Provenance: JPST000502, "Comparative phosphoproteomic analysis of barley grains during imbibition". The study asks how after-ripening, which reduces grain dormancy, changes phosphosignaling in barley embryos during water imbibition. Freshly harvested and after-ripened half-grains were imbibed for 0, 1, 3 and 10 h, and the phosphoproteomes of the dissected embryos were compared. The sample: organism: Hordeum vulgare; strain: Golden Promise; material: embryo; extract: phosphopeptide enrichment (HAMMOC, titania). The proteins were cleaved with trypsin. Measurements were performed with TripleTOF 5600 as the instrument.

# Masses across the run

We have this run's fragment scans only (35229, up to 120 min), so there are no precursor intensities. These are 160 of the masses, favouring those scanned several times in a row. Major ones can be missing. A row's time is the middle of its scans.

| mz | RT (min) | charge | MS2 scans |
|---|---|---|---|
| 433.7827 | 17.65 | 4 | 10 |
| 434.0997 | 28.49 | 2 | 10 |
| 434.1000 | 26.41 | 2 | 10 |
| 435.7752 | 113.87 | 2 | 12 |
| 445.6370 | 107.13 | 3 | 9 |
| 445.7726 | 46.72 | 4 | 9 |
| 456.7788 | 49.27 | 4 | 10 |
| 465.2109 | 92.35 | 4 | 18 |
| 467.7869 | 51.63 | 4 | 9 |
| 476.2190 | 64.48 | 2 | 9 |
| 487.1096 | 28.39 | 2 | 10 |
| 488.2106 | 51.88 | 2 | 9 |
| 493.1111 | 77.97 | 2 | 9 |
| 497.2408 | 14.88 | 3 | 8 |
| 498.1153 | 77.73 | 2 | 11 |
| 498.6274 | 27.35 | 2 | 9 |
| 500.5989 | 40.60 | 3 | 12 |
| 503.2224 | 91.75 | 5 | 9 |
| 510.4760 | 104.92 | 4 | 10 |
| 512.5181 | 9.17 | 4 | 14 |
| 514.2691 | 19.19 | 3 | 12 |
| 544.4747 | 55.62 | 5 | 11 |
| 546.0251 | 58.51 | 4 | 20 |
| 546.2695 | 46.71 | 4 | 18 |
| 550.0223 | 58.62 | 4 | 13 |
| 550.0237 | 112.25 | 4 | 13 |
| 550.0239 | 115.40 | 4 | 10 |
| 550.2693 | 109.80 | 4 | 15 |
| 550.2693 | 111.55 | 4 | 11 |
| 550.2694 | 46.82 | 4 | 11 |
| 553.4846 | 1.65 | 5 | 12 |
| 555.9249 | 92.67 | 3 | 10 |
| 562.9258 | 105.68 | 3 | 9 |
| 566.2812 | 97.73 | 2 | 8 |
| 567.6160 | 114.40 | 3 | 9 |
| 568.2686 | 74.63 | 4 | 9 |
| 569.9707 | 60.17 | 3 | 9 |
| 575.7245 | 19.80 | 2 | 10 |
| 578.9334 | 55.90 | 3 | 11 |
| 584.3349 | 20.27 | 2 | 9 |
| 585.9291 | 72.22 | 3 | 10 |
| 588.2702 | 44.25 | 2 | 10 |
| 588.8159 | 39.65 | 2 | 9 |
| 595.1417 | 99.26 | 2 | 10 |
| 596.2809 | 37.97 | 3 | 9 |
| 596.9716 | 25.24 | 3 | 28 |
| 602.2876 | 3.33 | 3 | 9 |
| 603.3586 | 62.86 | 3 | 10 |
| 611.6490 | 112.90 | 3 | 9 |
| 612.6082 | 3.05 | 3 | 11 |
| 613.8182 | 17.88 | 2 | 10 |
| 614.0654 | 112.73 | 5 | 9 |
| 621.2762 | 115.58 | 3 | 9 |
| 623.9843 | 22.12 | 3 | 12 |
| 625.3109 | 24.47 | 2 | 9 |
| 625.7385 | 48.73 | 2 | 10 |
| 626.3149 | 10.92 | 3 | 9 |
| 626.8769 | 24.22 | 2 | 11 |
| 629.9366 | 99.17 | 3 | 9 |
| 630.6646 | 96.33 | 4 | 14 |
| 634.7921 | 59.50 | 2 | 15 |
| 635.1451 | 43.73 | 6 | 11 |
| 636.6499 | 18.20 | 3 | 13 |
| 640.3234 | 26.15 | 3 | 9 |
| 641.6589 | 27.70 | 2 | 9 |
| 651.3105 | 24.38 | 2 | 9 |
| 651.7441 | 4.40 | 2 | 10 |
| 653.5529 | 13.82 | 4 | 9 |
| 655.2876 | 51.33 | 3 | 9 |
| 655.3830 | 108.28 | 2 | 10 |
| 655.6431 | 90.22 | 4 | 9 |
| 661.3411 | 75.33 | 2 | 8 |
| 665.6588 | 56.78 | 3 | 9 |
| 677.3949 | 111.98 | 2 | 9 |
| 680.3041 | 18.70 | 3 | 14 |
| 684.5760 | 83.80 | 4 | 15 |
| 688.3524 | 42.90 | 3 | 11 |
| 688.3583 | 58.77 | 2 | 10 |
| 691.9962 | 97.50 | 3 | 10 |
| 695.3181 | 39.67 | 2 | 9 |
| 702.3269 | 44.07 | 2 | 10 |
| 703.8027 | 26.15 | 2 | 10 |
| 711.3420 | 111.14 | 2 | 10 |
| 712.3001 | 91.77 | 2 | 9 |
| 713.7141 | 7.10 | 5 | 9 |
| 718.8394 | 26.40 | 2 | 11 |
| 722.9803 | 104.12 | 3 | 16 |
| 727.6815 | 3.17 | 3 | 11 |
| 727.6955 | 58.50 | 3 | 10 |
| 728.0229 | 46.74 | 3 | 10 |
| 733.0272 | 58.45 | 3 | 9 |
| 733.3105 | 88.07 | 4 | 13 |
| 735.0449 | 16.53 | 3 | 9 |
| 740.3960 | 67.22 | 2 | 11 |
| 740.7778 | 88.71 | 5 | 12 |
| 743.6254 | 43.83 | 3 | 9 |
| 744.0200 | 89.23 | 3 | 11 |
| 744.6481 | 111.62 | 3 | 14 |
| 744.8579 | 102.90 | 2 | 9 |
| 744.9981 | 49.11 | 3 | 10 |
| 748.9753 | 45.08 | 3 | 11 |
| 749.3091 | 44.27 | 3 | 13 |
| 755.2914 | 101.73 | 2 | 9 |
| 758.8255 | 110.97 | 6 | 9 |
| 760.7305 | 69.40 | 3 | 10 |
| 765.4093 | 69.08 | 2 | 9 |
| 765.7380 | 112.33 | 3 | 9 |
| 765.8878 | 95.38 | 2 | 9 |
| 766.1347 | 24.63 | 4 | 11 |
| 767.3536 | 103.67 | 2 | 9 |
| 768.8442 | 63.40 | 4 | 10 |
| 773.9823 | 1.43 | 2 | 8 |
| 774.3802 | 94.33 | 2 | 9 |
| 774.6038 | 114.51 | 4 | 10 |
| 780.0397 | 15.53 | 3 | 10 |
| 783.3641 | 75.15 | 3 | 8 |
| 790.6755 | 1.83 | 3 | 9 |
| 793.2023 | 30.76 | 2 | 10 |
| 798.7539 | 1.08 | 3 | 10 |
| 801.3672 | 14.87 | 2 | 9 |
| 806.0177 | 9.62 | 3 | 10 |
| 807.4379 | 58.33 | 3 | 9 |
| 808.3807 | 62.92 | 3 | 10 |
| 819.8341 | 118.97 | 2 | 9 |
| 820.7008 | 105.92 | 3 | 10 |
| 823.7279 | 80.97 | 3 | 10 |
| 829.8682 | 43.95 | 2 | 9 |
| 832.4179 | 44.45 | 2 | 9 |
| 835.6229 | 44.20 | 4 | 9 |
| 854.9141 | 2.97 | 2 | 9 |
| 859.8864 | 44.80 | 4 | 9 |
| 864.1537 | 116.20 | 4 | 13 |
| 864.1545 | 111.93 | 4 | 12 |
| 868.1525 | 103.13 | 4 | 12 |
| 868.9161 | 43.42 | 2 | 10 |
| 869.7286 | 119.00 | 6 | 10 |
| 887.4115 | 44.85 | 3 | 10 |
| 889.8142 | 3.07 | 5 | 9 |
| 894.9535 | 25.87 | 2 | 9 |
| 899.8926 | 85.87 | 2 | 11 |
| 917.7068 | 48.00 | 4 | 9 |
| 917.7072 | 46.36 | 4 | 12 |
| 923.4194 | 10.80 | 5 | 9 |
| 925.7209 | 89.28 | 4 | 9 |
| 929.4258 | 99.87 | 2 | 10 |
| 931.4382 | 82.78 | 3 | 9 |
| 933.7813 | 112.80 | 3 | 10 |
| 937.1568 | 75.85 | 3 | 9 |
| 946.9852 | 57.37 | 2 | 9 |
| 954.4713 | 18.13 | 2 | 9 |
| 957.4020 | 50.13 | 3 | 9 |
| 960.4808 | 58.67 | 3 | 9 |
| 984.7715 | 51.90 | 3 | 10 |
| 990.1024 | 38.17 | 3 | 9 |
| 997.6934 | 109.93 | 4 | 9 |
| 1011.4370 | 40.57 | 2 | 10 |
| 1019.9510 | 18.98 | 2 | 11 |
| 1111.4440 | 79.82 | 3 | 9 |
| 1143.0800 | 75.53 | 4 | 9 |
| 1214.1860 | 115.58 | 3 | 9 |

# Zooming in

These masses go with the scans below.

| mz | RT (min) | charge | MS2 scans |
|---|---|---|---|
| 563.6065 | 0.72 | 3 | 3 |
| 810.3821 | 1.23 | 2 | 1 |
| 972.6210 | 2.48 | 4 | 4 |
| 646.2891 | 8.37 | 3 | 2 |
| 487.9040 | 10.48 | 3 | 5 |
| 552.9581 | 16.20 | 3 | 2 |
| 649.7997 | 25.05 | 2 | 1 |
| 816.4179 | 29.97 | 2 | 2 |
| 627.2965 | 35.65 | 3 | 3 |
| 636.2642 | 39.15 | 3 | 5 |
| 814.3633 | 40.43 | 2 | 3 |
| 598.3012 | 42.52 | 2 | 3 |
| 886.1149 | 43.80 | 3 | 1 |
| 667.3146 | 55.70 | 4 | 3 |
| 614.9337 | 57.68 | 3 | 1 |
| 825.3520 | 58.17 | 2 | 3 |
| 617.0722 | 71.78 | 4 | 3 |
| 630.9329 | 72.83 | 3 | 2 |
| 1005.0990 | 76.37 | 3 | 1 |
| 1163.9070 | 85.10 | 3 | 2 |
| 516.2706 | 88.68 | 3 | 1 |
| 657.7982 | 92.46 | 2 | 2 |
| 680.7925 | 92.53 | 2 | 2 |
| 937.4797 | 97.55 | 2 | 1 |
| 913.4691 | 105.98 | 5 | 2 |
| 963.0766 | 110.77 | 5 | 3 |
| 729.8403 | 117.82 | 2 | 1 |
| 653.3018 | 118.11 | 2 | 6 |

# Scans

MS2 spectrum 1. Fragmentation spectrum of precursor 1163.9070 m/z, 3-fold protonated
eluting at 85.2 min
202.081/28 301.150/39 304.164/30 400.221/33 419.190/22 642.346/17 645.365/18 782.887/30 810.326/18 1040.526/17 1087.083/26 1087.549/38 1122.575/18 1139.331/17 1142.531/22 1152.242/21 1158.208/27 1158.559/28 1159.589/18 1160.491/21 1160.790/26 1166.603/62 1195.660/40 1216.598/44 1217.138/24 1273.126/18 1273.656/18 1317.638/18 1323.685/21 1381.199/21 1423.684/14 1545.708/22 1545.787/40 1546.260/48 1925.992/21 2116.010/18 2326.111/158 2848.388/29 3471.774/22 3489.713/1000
Top candidate: SNVVNQSDTLTSAGGGGGPLLTST(+79.97)PKEPVLLDER, 0.45 or SNVVNQSDTLTSAGGGGGPLLTS(+79.97)TPKEPVLLDER, 0.25 or SNVVNQSDTLTSAGGGGGPLLT(+79.97)STPKEPVLLDER, 0.20
The peaks do not settle the modification site.
Fragment ions (first sequence): 202.081 is b2, 301.150 is b3, 304.164 is y2, 400.221 is b4, 419.190 is y3, 645.365 is y5, 782.887 is y13++, 1122.575 is y22++, 1142.531 is b11-NH3, 1195.660 is y10, 1216.598 is y24++, 1273.126 is y25++, 1317.638 is b13, 1323.685 is y26++, 1381.199 is y27++, 1545.708 is b17, 1925.992 is b21, 2848.388 is y28, 3489.713 is p

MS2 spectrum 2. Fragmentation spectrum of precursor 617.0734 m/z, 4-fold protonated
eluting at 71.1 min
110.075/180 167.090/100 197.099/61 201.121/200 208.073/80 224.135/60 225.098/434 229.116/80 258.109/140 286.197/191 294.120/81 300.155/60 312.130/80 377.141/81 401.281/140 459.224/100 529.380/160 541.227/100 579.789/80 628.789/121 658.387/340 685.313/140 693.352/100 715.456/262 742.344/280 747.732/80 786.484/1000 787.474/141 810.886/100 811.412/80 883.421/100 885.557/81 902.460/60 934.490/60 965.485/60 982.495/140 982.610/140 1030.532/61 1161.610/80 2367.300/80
Top candidate: SHSATGS(+79.97)LHGIQLNPVAADILRK, 0.70 or SHSAT(+79.97)GSLHGIQLNPVAADILRK, 0.15 or anything else, 0.15
The peaks do not settle the modification site.
Fragment ions (first sequence): 225.098 is b2, 258.109 is internal AAD, 294.120 is b3-H2O, 300.155 is internal ADI, 312.130 is b3, 529.380 is y4, 541.227 is b6, 579.789 is b12-H3PO4++, 685.313 is b13++, 693.352 is b14-H3PO4++, 715.456 is y6, 742.344 is b14++, 747.732 is y21+++, 786.484 is y7, 885.557 is y8, 982.610 is y9

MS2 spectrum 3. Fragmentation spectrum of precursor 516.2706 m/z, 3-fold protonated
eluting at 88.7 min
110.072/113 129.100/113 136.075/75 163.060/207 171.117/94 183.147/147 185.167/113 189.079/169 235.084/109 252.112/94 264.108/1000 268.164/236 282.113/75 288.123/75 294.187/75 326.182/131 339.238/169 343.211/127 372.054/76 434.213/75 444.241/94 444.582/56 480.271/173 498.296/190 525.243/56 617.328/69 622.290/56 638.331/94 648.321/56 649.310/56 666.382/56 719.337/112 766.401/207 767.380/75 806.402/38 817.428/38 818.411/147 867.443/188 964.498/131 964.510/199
Top candidate: ESPLGVPTQSAHPAR, 0.99
Fragment ions: 110.072 is immonium H, 268.164 is internal PLG, 326.182 is y3-NH3, 343.211 is y3, 480.271 is y4, 617.328 is y12++, 638.331 is y6, 766.401 is y7, 867.443 is y8, 964.498 is y9

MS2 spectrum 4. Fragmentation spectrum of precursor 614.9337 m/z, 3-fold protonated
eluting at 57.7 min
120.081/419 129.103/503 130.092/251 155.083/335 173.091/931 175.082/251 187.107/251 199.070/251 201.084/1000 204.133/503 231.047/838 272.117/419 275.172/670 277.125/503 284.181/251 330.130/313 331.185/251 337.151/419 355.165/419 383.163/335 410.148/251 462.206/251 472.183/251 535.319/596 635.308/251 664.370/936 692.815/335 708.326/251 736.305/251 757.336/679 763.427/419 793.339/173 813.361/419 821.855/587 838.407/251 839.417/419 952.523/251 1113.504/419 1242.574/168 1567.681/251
Top candidate: AEEDGVAC(+305.07)VEFIAGK, 0.85 or anything else, 0.15
Fragment ions: 120.081 is immonium F, 129.103 is y1-H2O, 173.091 is a2, 187.107 is y2-NH3, 201.084 is b2, 204.133 is y2, 275.172 is y3, 330.130 is b3, 535.319 is y5, 664.370 is y6, 757.336 is y12++, 763.427 is y7, 821.855 is y13++, 1242.574 is y9

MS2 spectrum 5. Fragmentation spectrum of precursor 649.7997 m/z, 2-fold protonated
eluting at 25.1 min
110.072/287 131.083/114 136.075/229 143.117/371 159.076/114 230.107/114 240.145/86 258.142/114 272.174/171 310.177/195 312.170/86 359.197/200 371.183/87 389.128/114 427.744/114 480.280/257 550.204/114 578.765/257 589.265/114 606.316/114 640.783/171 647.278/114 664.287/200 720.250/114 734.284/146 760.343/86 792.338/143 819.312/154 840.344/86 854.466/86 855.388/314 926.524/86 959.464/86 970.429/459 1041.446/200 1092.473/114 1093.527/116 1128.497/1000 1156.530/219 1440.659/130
Top candidate: GISADDMEAVYK, 0.99
Fragment ions: 131.083 is internal SA-CO, 136.075 is immonium Y, 143.117 is a2, 159.076 is internal SA, 258.142 is b3, 310.177 is y2, 389.128 is internal SADD, 480.280 is y4, 640.783 is p-H2O++, 819.312 is b8, 855.388 is y7, 970.429 is y8, 1041.446 is y9, 1128.497 is y10

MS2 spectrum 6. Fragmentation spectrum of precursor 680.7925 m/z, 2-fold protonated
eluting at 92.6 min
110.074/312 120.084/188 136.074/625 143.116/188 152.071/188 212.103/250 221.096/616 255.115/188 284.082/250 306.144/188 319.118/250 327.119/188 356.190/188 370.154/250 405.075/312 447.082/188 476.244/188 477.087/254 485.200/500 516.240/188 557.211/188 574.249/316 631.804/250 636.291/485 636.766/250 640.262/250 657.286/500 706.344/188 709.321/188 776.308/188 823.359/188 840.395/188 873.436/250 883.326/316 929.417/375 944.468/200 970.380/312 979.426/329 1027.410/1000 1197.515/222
Top candidate: YGIGSKT(+79.97)PSANDA, 0.75 or YGIGS(+79.97)KTPSANDA, 0.20
The peaks do not settle the modification site.
Fragment ions (first sequence): 136.074 is immonium Y, 221.096 is b2, 485.200 is internal PSAND, 557.211 is y6-NH3, 574.249 is y6, 631.804 is p-H3PO4++, 657.286 is y7-H3PO4, 873.436 is b9-H3PO4, 929.417 is y10-H3PO4, 944.468 is b10-H3PO4, 970.380 is y9, 1027.410 is y10, 1197.515 is y12

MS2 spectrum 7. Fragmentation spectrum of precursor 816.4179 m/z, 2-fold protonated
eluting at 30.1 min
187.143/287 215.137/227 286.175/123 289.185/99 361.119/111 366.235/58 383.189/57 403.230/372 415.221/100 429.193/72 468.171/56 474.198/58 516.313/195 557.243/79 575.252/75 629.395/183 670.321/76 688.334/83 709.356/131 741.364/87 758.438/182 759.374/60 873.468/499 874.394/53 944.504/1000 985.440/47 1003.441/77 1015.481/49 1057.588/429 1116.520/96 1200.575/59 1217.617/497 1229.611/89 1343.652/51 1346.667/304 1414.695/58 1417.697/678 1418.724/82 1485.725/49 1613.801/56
Top candidate: TIAEC(+57.02)LADELINAAK, 0.99
Fragment ions: 187.143 is a2, 215.137 is b2, 286.175 is b3, 289.185 is y3, 361.119 is internal AEC(+57.02), 403.230 is y4, 415.221 is b4, 474.198 is internal IAEC(+57.02), 516.313 is y5, 557.243 is b5-H2O, 575.252 is b5, 629.395 is y6, 670.321 is b6-H2O, 688.334 is b6, 709.356 is y13++, 741.364 is b7-H2O, 758.438 is y7, 759.374 is b7, 873.468 is y8, 874.394 is b8, 944.504 is y9, 985.440 is b9-H2O, 1003.441 is b9, 1057.588 is y10, 1116.520 is b10, 1200.575 is y11-NH3, 1217.617 is y11, 1229.611 is b11, 1343.652 is b12, 1346.667 is y12, 1414.695 is b13, 1417.697 is y13, 1485.725 is b14

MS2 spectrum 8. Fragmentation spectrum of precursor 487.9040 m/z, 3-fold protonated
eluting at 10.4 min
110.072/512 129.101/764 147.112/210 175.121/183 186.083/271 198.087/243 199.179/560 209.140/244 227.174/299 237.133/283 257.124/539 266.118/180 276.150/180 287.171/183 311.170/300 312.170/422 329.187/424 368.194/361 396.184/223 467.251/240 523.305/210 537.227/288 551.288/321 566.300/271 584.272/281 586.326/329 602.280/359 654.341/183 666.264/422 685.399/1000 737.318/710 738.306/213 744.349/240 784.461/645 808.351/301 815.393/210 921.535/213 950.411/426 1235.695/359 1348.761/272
Top candidate: GVANAVAAAAEM(+15.99)NEK, 0.99
Fragment ions: 129.101 is a2, 147.112 is y1, 276.150 is y2, 396.184 is b5-NH3, 537.227 is y4, 566.300 is b7-NH3, 654.341 is b8, 666.264 is y5, 737.318 is y6, 808.351 is y7, 950.411 is y9

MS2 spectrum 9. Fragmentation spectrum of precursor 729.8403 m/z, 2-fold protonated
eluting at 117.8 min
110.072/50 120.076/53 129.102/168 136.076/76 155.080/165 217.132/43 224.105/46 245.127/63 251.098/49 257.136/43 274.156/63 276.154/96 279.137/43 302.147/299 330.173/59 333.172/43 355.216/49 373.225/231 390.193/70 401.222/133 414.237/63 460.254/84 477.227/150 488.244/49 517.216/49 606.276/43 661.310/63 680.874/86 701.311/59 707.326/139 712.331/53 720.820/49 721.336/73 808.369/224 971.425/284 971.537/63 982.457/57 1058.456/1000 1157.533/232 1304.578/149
Top candidate: GPFVSYTTESGGKE, 0.99
Fragment ions: 136.076 is immonium Y, 155.080 is b2, 217.132 is internal PF-CO, 245.127 is internal PF, 274.156 is a3, 276.154 is y2, 302.147 is b3, 330.173 is internal SGGK, 333.172 is y3, 390.193 is y4, 401.222 is b4, 460.254 is a5, 477.227 is y5, 488.244 is b5, 606.276 is y6, 707.326 is y7, 720.820 is p-H2O++, 721.336 is p-NH3++, 808.369 is y8, 971.425 is y9, 982.457 is b9, 1058.456 is y10, 1157.533 is y11, 1304.578 is y12

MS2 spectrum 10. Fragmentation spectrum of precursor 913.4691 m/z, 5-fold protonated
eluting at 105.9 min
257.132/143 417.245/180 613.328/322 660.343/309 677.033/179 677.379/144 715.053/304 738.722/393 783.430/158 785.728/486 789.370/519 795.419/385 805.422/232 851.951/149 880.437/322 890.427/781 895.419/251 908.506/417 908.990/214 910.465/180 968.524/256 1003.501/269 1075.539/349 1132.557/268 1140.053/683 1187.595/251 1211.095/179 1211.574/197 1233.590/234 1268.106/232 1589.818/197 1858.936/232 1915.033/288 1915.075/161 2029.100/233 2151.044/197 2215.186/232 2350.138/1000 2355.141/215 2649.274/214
Top candidate: RVVEEVANAHGGRVDILVNNAAEQYVRPC(+57.02)ITEITEQDLER, 0.99
Fragment ions: 417.245 is y3, 613.328 is b5, 660.343 is y5, 677.033 is b19+++, 715.053 is b20+++, 738.722 is b21+++, 783.430 is b7, 789.370 is y6, 795.419 is b15++, 805.422 is b23+++, 851.951 is b16++, 880.437 is y14++, 890.427 is y7, 908.506 is b17++, 968.524 is b9, 1003.501 is y8, 1075.539 is y17++, 1132.557 is y9, 1140.053 is y18++, 1187.595 is b32+++, 1211.095 is y20++, 1233.590 is y10, 1268.106 is y21++, 1589.818 is b15, 1858.936 is y15, 1915.033 is b18, 2029.100 is b19, 2350.138 is y19, 2649.274 is y22

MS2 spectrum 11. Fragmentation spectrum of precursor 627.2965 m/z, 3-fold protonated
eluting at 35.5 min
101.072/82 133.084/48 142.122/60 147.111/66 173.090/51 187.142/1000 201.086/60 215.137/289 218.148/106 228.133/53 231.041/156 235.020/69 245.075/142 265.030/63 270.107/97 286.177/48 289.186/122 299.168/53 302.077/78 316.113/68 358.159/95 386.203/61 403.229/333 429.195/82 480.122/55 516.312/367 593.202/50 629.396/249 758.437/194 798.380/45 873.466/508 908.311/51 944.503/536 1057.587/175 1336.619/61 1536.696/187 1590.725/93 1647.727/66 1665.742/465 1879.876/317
Against scan 7, this peptide measures about 248.05 Da heavier. The peaks in common include that scan's y3, y4, y5, y6, y7, y8, y9 and y10. Shifted by that mass: that scan's y13 to 1665.742.
Top candidate: TIAEC(+305.07)LADELINAAK, 0.90
Fragment ions: 147.111 is y1, 173.090 is internal AE-CO, 187.142 is a2, 201.086 is internal AE, 215.137 is b2, 218.148 is y2, 228.133 is internal IN, 245.075 is internal DE, 286.177 is b3, 289.186 is y3, 299.168 is internal INA, 316.113 is internal ADE, 358.159 is internal DEL, 386.203 is y4-NH3, 403.229 is y4, 429.195 is internal LADE, 516.312 is y5, 593.202 is internal C(+305.07)LA, 629.396 is y6, 758.437 is y7, 873.466 is y8, 944.503 is y9, 1057.587 is y10, 1647.727 is y13-H2O, 1665.742 is y13, 1879.876 is p

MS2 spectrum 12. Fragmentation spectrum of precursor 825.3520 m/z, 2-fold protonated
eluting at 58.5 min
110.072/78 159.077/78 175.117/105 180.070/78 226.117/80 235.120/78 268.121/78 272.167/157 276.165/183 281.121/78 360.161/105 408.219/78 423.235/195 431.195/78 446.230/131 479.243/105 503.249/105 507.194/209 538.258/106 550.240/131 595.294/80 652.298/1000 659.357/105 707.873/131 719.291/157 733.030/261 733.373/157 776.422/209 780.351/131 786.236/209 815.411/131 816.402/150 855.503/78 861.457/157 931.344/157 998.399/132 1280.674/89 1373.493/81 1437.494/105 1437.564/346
Top candidate: VIPDFM(+15.99)C(+47.98)QGGDFTR, 0.90
Fragment ions: 175.117 is y1, 276.165 is y2, 423.235 is y3, 538.258 is y4, 595.294 is y5, 652.298 is y6, 780.351 is y7, 786.236 is internal PDFM(+15.99)C(+47.98)Q, 931.344 is y8, 998.399 is b8, 1437.564 is y12

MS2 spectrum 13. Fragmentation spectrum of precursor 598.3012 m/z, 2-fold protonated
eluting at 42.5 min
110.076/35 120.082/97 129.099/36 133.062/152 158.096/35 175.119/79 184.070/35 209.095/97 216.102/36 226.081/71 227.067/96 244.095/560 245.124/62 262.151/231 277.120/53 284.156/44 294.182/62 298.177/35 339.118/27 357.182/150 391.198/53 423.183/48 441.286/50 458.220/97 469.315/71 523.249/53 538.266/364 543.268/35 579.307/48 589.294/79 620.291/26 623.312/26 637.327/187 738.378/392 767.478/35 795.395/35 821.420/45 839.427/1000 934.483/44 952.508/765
Top candidate: no confident match

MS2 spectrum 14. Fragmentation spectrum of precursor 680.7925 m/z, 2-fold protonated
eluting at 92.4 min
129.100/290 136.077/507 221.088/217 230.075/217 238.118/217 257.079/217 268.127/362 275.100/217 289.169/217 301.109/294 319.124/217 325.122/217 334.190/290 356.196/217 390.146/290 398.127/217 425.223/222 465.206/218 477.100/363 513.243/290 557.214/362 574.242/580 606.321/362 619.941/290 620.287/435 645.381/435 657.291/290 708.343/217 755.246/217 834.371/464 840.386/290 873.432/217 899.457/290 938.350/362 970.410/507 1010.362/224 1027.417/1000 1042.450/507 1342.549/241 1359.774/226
Top candidate: YGIGSKT(+79.97)PSANDA, 0.65 or YGIGS(+79.97)KTPSANDA, 0.30
The peaks do not settle the modification site.
Fragment ions (first sequence): 136.077 is immonium Y, 221.088 is b2, 301.109 is y3-H2O, 319.124 is y3, 557.214 is y6-NH3, 574.242 is y6, 606.321 is b6, 657.291 is y7-H3PO4, 755.246 is y7, 873.432 is b9-H3PO4, 1010.362 is y10-NH3, 1027.417 is y10, 1042.450 is b10

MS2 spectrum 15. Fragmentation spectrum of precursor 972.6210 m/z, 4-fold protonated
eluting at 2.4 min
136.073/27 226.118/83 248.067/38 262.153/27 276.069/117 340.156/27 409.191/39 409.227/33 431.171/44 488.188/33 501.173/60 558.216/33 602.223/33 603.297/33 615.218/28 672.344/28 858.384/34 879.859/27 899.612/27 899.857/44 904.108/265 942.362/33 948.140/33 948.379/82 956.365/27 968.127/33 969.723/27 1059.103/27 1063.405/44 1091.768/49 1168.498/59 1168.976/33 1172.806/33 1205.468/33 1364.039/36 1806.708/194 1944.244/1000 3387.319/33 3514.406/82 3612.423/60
Top candidate: unidentified

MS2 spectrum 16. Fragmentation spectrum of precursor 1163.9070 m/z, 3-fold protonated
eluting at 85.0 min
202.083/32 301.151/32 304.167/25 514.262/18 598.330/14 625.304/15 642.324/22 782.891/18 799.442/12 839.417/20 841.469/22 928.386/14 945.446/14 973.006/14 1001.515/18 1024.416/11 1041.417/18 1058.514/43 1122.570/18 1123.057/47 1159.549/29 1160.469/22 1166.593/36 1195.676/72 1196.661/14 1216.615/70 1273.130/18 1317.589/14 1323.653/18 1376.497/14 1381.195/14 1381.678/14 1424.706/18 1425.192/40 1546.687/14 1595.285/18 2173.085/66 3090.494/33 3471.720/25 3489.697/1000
Top candidate: SNVVNQSDTLTSAGGGGGPLLTST(+79.97)PKEPVLLDER, 0.45 or SNVVNQSDTLTSAGGGGGPLLTS(+79.97)TPKEPVLLDER, 0.25 or SNVVNQSDTLTSAGGGGGPLLT(+79.97)STPKEPVLLDER, 0.25
The peaks do not settle the modification site.
Fragment ions (first sequence): 202.083 is b2, 301.151 is b3, 304.167 is y2, 514.262 is b5, 598.330 is y10++, 625.304 is b6-NH3, 642.324 is b6, 782.891 is y13++, 839.417 is y14++, 841.469 is y7, 928.386 is b9-NH3, 973.006 is y17++, 1001.515 is y18++, 1058.514 is b10, 1122.570 is y22++, 1159.549 is b11, 1195.676 is y10, 1216.615 is y24++, 1273.130 is y25++, 1323.653 is y26++, 1381.195 is y27++, 1424.706 is y28++, 1595.285 is y31++, 2173.085 is y21, 3090.494 is y30, 3489.697 is p

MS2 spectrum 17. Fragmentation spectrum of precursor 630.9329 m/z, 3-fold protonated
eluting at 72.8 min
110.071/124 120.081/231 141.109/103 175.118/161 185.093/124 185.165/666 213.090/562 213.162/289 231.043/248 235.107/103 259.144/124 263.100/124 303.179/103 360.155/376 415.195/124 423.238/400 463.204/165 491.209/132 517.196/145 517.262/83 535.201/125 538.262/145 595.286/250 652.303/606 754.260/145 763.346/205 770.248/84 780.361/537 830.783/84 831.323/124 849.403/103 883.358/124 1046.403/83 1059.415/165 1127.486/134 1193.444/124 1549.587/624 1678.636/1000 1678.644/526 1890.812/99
Against scan 12, the neutral mass is about 241.09 Da heavier. Recurring here: scan 12's y1, y3, y4, y5, y6 and y7. Moved by the same mass: scan 12's y12 to 1678.636.
Top candidate: VIPDFMC(+305.07)QGGDFTR, 0.85 or anything else, 0.15
Fragment ions: 120.081 is immonium F, 175.118 is y1, 185.165 is a2, 213.162 is b2, 259.144 is y2-NH3, 360.155 is internal PDF, 423.238 is y3, 538.262 is y4, 595.286 is y5, 652.303 is y6, 763.346 is y7-NH3, 780.361 is y7, 1678.636 is y12

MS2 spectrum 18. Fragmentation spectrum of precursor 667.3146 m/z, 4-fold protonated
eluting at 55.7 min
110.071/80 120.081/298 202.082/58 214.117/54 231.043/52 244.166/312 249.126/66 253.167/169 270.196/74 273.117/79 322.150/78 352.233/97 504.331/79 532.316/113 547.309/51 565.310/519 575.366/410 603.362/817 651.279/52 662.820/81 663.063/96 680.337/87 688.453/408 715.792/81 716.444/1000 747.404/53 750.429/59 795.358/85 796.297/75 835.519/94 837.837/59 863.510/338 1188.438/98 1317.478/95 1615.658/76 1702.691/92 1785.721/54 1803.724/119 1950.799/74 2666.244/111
Top candidate: LRVYAIFTSNAINC(+305.07)DDPSHPK, 0.90
Fragment ions: 110.071 is immonium H, 120.081 is immonium F, 202.082 is internal SN, 244.166 is y2, 249.126 is internal FT, 253.167 is b2-NH3, 270.196 is b2, 273.117 is internal SNA, 322.150 is internal PSH, 352.233 is b3-NH3, 504.331 is a4, 532.316 is b4, 547.309 is y5-H2O, 565.310 is y5, 575.366 is a5, 603.362 is b5, 662.820 is p-H2O++++, 663.063 is p-NH3++++, 680.337 is y6, 688.453 is a6, 715.792 is y10++, 716.444 is b6, 795.358 is y7, 835.519 is a7, 863.510 is b7, 1317.478 is y9, 1615.658 is y12, 1702.691 is y13, 1785.721 is y14-H2O, 1803.724 is y14, 1950.799 is y15, 2666.244 is p

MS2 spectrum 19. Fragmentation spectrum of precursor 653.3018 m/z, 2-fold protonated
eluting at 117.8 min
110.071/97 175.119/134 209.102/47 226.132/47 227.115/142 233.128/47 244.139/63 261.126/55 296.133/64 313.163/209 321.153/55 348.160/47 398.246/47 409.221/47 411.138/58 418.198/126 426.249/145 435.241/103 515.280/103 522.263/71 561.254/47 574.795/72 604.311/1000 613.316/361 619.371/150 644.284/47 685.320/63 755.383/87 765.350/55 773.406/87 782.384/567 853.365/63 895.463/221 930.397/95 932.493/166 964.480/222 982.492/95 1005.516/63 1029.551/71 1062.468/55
Top candidate: SRS(+79.97)LPYSPYR, 0.99
Fragment ions: 175.119 is y1, 226.132 is b2-H2O, 227.115 is b2-NH3, 233.128 is internal PY-CO, 244.139 is b2, 261.126 is internal PY, 313.163 is b3-H3PO4, 321.153 is y2-NH3, 411.138 is b3, 426.249 is b4-H3PO4, 435.241 is y3, 522.263 is y4, 604.311 is p-H3PO4++, 685.320 is y5, 765.350 is y6-NH3, 773.406 is b7-H3PO4, 782.384 is y6, 853.365 is b7-H2O, 895.463 is y7, 964.480 is y8-H3PO4, 1062.468 is y8

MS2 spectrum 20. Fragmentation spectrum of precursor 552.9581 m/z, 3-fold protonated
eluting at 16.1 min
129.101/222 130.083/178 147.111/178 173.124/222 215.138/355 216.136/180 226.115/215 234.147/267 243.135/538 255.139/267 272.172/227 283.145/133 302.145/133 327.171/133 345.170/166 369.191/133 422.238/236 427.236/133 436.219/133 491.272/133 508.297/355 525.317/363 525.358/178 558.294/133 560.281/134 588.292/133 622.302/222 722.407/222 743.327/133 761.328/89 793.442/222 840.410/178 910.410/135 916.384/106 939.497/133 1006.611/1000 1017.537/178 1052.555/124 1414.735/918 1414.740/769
Top candidate: LEPGATASHAFVLESK, 0.90
Fragment ions: 129.101 is y1-H2O, 147.111 is y1, 215.138 is a2, 216.136 is y2-H2O, 234.147 is y2, 243.135 is b2, 722.407 is y6, 793.442 is y7, 1017.537 is y9, 1414.735 is y14

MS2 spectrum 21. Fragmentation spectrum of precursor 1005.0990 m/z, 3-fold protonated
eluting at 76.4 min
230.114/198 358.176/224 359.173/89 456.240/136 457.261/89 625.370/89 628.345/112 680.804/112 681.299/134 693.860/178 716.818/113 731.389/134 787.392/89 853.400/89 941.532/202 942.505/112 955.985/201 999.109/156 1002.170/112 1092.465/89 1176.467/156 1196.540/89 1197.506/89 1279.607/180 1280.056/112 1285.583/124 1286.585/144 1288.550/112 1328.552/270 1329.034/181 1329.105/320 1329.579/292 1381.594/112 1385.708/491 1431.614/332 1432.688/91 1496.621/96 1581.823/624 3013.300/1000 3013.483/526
Top candidate: SAAQPS(+79.97)PSASKPQSIDDSYM(+15.99)AFLEDM(+15.99)K, 0.55 or anything else, 0.45
Fragment ions: 230.114 is b3, 358.176 is b4, 999.109 is p-H2O+++, 1092.465 is b11, 1196.540 is y21++, 1280.056 is y22++, 1328.552 is y23++, 1496.621 is y12, 3013.300 is p

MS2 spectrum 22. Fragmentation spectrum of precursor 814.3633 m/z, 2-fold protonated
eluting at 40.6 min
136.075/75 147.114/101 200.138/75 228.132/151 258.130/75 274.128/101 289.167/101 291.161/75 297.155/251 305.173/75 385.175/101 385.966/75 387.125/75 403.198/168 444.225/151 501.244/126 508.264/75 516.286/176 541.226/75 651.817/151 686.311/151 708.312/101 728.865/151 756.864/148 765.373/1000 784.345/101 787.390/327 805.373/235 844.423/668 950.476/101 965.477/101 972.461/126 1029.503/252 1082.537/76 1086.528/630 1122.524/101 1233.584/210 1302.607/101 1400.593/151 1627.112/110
Top candidate: NLS(+79.97)FGGQGPSSLGGNR, 0.99
Fragment ions: 200.138 is a2, 228.132 is b2, 289.167 is y2, 297.155 is b3-H3PO4, 403.198 is y4, 444.225 is b4-H3PO4, 501.244 is b5-H3PO4, 516.286 is y5, 651.817 is y14-H3PO4++, 686.311 is b7-H3PO4, 765.373 is p-H3PO4++, 787.390 is y8, 805.373 is p-H2O++, 844.423 is y9, 972.461 is y10, 1029.503 is y11, 1086.528 is y12, 1233.584 is y13, 1302.607 is y14-H3PO4, 1400.593 is y14

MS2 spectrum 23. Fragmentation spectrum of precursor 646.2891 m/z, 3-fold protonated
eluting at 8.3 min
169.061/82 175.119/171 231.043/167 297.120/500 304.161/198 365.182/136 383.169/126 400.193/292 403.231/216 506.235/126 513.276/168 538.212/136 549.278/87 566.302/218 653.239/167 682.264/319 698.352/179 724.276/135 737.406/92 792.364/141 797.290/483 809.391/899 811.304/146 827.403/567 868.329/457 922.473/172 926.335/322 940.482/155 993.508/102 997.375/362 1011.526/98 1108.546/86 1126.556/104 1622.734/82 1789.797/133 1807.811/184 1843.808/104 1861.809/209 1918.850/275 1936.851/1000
Top candidate: EGQLRQDLADC(+305.07)VER, 0.90
Fragment ions: 169.061 is b2-H2O, 175.119 is y1, 297.120 is b3-H2O, 304.161 is y2, 400.193 is internal RQD, 403.231 is y3, 513.276 is internal LRQD, 566.302 is b5-H2O, 809.391 is b7-H2O, 811.304 is y4, 827.403 is b7, 922.473 is b8-H2O, 926.335 is y5, 940.482 is b8, 993.508 is b9-H2O, 997.375 is y6, 1011.526 is b9, 1108.546 is b10-H2O, 1126.556 is b10, 1622.734 is y11, 1789.797 is y13-H2O, 1807.811 is y13, 1936.851 is p

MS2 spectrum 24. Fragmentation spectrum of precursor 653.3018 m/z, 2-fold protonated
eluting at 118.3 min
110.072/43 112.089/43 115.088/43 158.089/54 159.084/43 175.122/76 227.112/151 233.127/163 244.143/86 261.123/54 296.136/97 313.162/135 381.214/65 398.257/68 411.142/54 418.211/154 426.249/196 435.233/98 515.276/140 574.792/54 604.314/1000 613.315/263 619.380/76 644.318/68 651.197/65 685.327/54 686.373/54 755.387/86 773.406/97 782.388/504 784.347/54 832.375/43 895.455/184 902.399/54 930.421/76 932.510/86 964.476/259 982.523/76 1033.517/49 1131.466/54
The same precursor as scan 19. The peaks in common include that scan's b2, b3, y1, y3, y5, y6 and y7.
Top candidate: SRS(+79.97)LPYSPYR, 0.98
Fragment ions: 112.089 is immonium R-NH3, 175.122 is y1, 227.112 is b2-NH3, 244.143 is b2, 261.123 is internal PY, 313.162 is b3-H3PO4, 411.142 is b3, 418.211 is y3-NH3, 426.249 is b4-H3PO4, 435.233 is y3, 604.314 is p-H3PO4++, 685.327 is y5, 686.373 is b6-H3PO4, 773.406 is b7-H3PO4, 782.388 is y6, 784.347 is b6, 895.455 is y7, 964.476 is y8-H3PO4, 1033.517 is b9-H3PO4, 1131.466 is b9

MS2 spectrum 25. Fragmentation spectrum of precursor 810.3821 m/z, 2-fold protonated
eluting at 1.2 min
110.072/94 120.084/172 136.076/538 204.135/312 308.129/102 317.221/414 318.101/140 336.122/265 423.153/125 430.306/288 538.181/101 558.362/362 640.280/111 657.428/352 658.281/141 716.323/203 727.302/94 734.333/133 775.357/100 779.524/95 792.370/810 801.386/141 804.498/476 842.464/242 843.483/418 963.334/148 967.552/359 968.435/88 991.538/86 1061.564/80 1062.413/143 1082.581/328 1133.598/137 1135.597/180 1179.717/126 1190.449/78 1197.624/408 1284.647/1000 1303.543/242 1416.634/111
Top candidate: DGYSDDYFVQILGK, 0.99
Fragment ions: 120.084 is immonium F, 136.076 is immonium Y, 204.135 is y2, 308.129 is a3, 317.221 is y3, 336.122 is b3, 423.153 is b4, 430.306 is y4, 538.181 is b5, 558.362 is y5, 657.428 is y6, 801.386 is p-H2O++, 804.498 is y7, 963.334 is b8, 967.552 is y8, 1062.413 is b9, 1082.581 is y9, 1190.449 is b10, 1197.624 is y10, 1284.647 is y11, 1303.543 is b11, 1416.634 is b12

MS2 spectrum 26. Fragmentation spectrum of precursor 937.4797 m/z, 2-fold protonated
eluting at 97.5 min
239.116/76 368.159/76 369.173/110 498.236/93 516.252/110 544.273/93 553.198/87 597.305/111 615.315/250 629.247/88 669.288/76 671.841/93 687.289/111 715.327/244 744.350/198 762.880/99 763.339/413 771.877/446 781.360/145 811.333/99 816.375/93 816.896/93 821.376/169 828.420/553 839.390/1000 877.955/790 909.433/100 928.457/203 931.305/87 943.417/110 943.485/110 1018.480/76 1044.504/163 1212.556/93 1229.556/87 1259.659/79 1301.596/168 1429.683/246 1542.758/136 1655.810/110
Top candidate: EAPAFVEQATEQQILVT, 0.99
Fragment ions: 369.173 is b4, 498.236 is b5-H2O, 516.252 is b5, 597.305 is b6-H2O, 615.315 is b6, 744.350 is b7, 928.457 is p-H2O++, 1044.504 is b10, 1259.659 is y11, 1301.596 is b12, 1429.683 is b13, 1542.758 is b14, 1655.810 is b15

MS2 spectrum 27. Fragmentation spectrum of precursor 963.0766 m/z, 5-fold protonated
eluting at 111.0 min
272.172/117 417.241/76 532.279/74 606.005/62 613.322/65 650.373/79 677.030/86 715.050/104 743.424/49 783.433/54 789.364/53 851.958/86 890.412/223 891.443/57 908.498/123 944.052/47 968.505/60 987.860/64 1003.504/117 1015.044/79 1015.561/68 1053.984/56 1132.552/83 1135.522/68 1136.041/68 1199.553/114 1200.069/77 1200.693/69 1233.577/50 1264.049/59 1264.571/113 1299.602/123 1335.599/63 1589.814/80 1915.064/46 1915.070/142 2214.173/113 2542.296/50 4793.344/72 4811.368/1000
Against scan 10, this peptide measures about 248.04 Da heavier. The peaks in common include scan 10's b19+++, b20+++, y3, y6, y7, y8, y9 and y10. Moved by the same mass, divided by the ion's charge: that scan's y17++ to 1199.553.
Top candidate: RVVEEVANAHGGRVDILVNNAAEQYVRPC(+305.07)ITEITEQDLER, 0.80 or anything else, 0.20
Fragment ions: 417.241 is y3, 532.279 is y4, 606.005 is b17+++, 613.322 is b5, 677.030 is b19+++, 715.050 is b20+++, 783.433 is b7, 789.364 is y6, 851.958 is b16++, 890.412 is y7, 908.498 is b17++, 968.505 is b9, 1003.504 is y8, 1015.044 is b19++, 1053.984 is y15++, 1132.552 is y9, 1135.522 is y16++, 1199.553 is y17++, 1233.577 is y10, 1299.602 is y19++, 1589.814 is b15, 1915.064 is b18, 2214.173 is b21, 2542.296 is b24

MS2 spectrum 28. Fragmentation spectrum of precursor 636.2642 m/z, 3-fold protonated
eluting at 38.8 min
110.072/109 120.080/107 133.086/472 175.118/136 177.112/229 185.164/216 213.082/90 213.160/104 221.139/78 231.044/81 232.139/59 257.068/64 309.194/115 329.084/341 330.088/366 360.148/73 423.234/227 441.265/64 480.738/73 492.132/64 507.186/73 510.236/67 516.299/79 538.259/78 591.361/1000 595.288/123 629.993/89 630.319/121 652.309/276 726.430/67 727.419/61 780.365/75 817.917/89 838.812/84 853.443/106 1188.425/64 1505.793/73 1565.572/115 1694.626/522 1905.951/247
Against scan 17, this peptide measures about 15.99 Da heavier. Recurring here: that scan's b2, y1, y3, y4, y5, y6 and y7. Moved by the same mass: that scan's y12 to 1694.626.
Top candidate: VIPDFM(+15.99)C(+305.07)QGGDFTR, 0.85 or anything else, 0.15
Fragment ions: 120.080 is immonium F, 175.118 is y1, 185.164 is a2, 213.160 is b2, 423.234 is y3, 538.259 is y4, 595.288 is y5, 652.309 is y6, 780.365 is y7, 838.812 is y12-H2O++, 1188.425 is y8, 1694.626 is y12

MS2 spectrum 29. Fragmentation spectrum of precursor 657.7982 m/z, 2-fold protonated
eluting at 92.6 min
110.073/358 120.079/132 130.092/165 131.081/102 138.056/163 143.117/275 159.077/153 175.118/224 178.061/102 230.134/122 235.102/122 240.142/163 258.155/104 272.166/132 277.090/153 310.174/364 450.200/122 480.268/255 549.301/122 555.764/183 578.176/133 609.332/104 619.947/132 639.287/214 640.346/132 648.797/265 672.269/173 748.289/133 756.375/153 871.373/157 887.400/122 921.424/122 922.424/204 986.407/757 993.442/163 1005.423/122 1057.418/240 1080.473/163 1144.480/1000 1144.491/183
Relative to scan 5, this peptide measures about 16.00 Da heavier. Recurring here: that scan's y2. Moved by the same mass: that scan's y7 to 871.373, y8 to 986.407, y10 to 1144.480.
Top candidate: GISADDM(+15.99)EAVYK, 0.99
Fragment ions: 143.117 is a2, 310.174 is y2, 609.332 is y5, 648.797 is p-H2O++, 756.375 is y6, 871.373 is y7, 986.407 is y8, 1005.423 is b10, 1144.480 is y10

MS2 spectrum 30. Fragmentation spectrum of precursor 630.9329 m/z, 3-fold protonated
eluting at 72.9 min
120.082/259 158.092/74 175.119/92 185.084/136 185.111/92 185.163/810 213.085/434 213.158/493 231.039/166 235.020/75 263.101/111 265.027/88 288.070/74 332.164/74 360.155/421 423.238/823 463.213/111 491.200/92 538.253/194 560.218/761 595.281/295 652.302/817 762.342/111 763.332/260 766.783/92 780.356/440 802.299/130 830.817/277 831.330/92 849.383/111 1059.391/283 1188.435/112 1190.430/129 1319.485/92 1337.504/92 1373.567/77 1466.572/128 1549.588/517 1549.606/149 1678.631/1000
The same precursor as scan 17 and at about the same time. Recurring here: that scan's b2, y1, y3, y4, y5, y6, y7 and y12.
Top candidate: VIPDFMC(+305.07)QGGDFTR, 0.90
Fragment ions: 120.082 is immonium F, 158.092 is y1-NH3, 175.119 is y1, 185.163 is a2, 213.085 is internal PD, 213.158 is b2, 263.101 is internal DF, 360.155 is internal PDF, 423.238 is y3, 538.253 is y4, 595.281 is y5, 652.302 is y6, 762.342 is y7-H2O, 763.332 is y7-NH3, 780.356 is y7, 830.817 is y12-H2O++, 1188.435 is y8, 1319.485 is y9, 1466.572 is y10, 1678.631 is y12

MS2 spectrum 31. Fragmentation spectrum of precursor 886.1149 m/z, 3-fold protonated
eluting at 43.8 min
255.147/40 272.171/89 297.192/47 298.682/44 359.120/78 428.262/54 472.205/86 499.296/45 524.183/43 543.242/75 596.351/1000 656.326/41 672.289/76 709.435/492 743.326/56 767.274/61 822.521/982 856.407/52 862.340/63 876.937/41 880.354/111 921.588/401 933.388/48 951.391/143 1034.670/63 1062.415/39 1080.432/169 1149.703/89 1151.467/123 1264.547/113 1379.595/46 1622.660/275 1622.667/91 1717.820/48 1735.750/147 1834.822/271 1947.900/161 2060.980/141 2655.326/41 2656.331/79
Top candidate: GFM(+15.99)GDDQLAEALDGADLVIIPAGVPR, 0.99
Fragment ions: 255.147 is y2-NH3, 272.171 is y2, 298.682 is y6++, 359.120 is internal DDQ, 428.262 is y4, 472.205 is internal DDQL, 499.296 is y5, 524.183 is b5, 596.351 is y6, 709.435 is y7, 767.274 is b7, 822.521 is y8, 862.340 is b8-H2O, 880.354 is b8, 921.588 is y9, 933.388 is b9-H2O, 951.391 is b9, 1034.670 is y10, 1062.415 is b10-H2O, 1080.432 is b10, 1149.703 is y11, 1151.467 is b11, 1264.547 is b12, 1379.595 is b13, 1622.667 is b16, 1735.750 is b17, 1834.822 is b18, 1947.900 is b19, 2060.980 is b20, 2656.331 is p

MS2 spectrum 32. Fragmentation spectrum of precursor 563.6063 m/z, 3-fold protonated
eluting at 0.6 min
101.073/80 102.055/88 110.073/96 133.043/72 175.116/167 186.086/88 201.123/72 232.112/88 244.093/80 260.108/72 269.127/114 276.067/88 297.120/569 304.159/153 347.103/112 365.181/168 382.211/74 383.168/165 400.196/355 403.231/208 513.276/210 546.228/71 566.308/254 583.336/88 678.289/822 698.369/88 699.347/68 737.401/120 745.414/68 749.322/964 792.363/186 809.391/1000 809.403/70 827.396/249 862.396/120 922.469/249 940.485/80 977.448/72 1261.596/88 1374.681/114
Compared with scan 23, the neutral mass is about 248.05 Da lighter. The peaks in common include scan 23's b7, b8, y1, y2 and y3. Shifted by that mass: scan 23's y5 to 678.289, y6 to 749.322, y11 to 1374.681.
Top candidate: EGQLRQDLADC(+57.02)VER, 0.99
Fragment ions: 102.055 is a1, 133.043 is immonium C(cam), 175.116 is y1, 186.086 is internal GQ, 232.112 is internal C(+57.02)V-CO, 244.093 is internal QD, 260.108 is internal C(+57.02)V, 276.067 is internal DC(+57.02), 297.120 is b3-H2O, 304.159 is y2, 347.103 is internal ADC(+57.02), 400.196 is internal RQD, 403.231 is y3, 513.276 is internal LRQD, 546.228 is y4-NH3, 566.308 is b5-H2O, 678.289 is y5, 749.322 is y6, 809.391 is b7-H2O, 827.396 is b7, 862.396 is y7, 922.469 is b8-H2O, 940.485 is b8, 977.448 is y8, 1261.596 is y10, 1374.681 is y11

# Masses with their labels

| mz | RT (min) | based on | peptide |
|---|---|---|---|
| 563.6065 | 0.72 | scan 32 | EGQLRQDLADC(+57.02)VER |
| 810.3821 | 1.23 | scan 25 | DGYSDDYFVQILGK |
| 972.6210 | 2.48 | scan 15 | not assigned |
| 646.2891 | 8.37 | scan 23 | EGQLRQDLADC(+305.07)VER |
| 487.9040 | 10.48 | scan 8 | GVANAVAAAAEM(+15.99)NEK |
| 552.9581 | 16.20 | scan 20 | LEPGATASHAFVLESK |
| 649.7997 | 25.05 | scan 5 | GISADDMEAVYK |
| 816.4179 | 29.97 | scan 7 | TIAEC(+57.02)LADELINAAK |
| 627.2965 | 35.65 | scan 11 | TIAEC(+305.07)LADELINAAK |
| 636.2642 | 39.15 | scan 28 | VIPDFM(+15.99)C(+305.07)QGGDFTR |
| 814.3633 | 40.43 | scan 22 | NLS(+79.97)FGGQGPSSLGGNR |
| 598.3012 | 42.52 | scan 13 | not assigned |
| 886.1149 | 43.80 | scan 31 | GFM(+15.99)GDDQLAEALDGADLVIIPAGVPR |
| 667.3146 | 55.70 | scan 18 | LRVYAIFTSNAINC(+305.07)DDPSHPK |
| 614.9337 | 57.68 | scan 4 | AEEDGVAC(+305.07)VEFIAGK |
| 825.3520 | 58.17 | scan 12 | VIPDFM(+15.99)C(+47.98)QGGDFTR |
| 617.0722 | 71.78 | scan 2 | SHSATGS(+79.97)LHGIQLNPVAADILRK (site uncertain) |
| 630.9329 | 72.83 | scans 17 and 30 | VIPDFMC(+305.07)QGGDFTR |
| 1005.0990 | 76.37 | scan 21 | SAAQPS(+79.97)PSASKPQSIDDSYM(+15.99)AFLEDM(+15.99)K (uncertain) |
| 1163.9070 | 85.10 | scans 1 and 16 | SNVVNQSDTLTSAGGGGGPLLTST(+79.97)PKEPVLLDER (site uncertain) |
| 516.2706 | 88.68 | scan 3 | ESPLGVPTQSAHPAR |
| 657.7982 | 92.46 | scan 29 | GISADDM(+15.99)EAVYK |
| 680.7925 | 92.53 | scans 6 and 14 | YGIGSKT(+79.97)PSANDA (site uncertain) |
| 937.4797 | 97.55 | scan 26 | EAPAFVEQATEQQILVT |
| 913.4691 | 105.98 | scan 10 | RVVEEVANAHGGRVDILVNNAAEQYVRPC(+57.02)ITEITEQDLER |
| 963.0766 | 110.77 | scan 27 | RVVEEVANAHGGRVDILVNNAAEQYVRPC(+305.07)ITEITEQDLER (uncertain) |
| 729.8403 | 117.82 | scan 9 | GPFVSYTTESGGKE |
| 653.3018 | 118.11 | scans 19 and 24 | SRS(+79.97)LPYSPYR |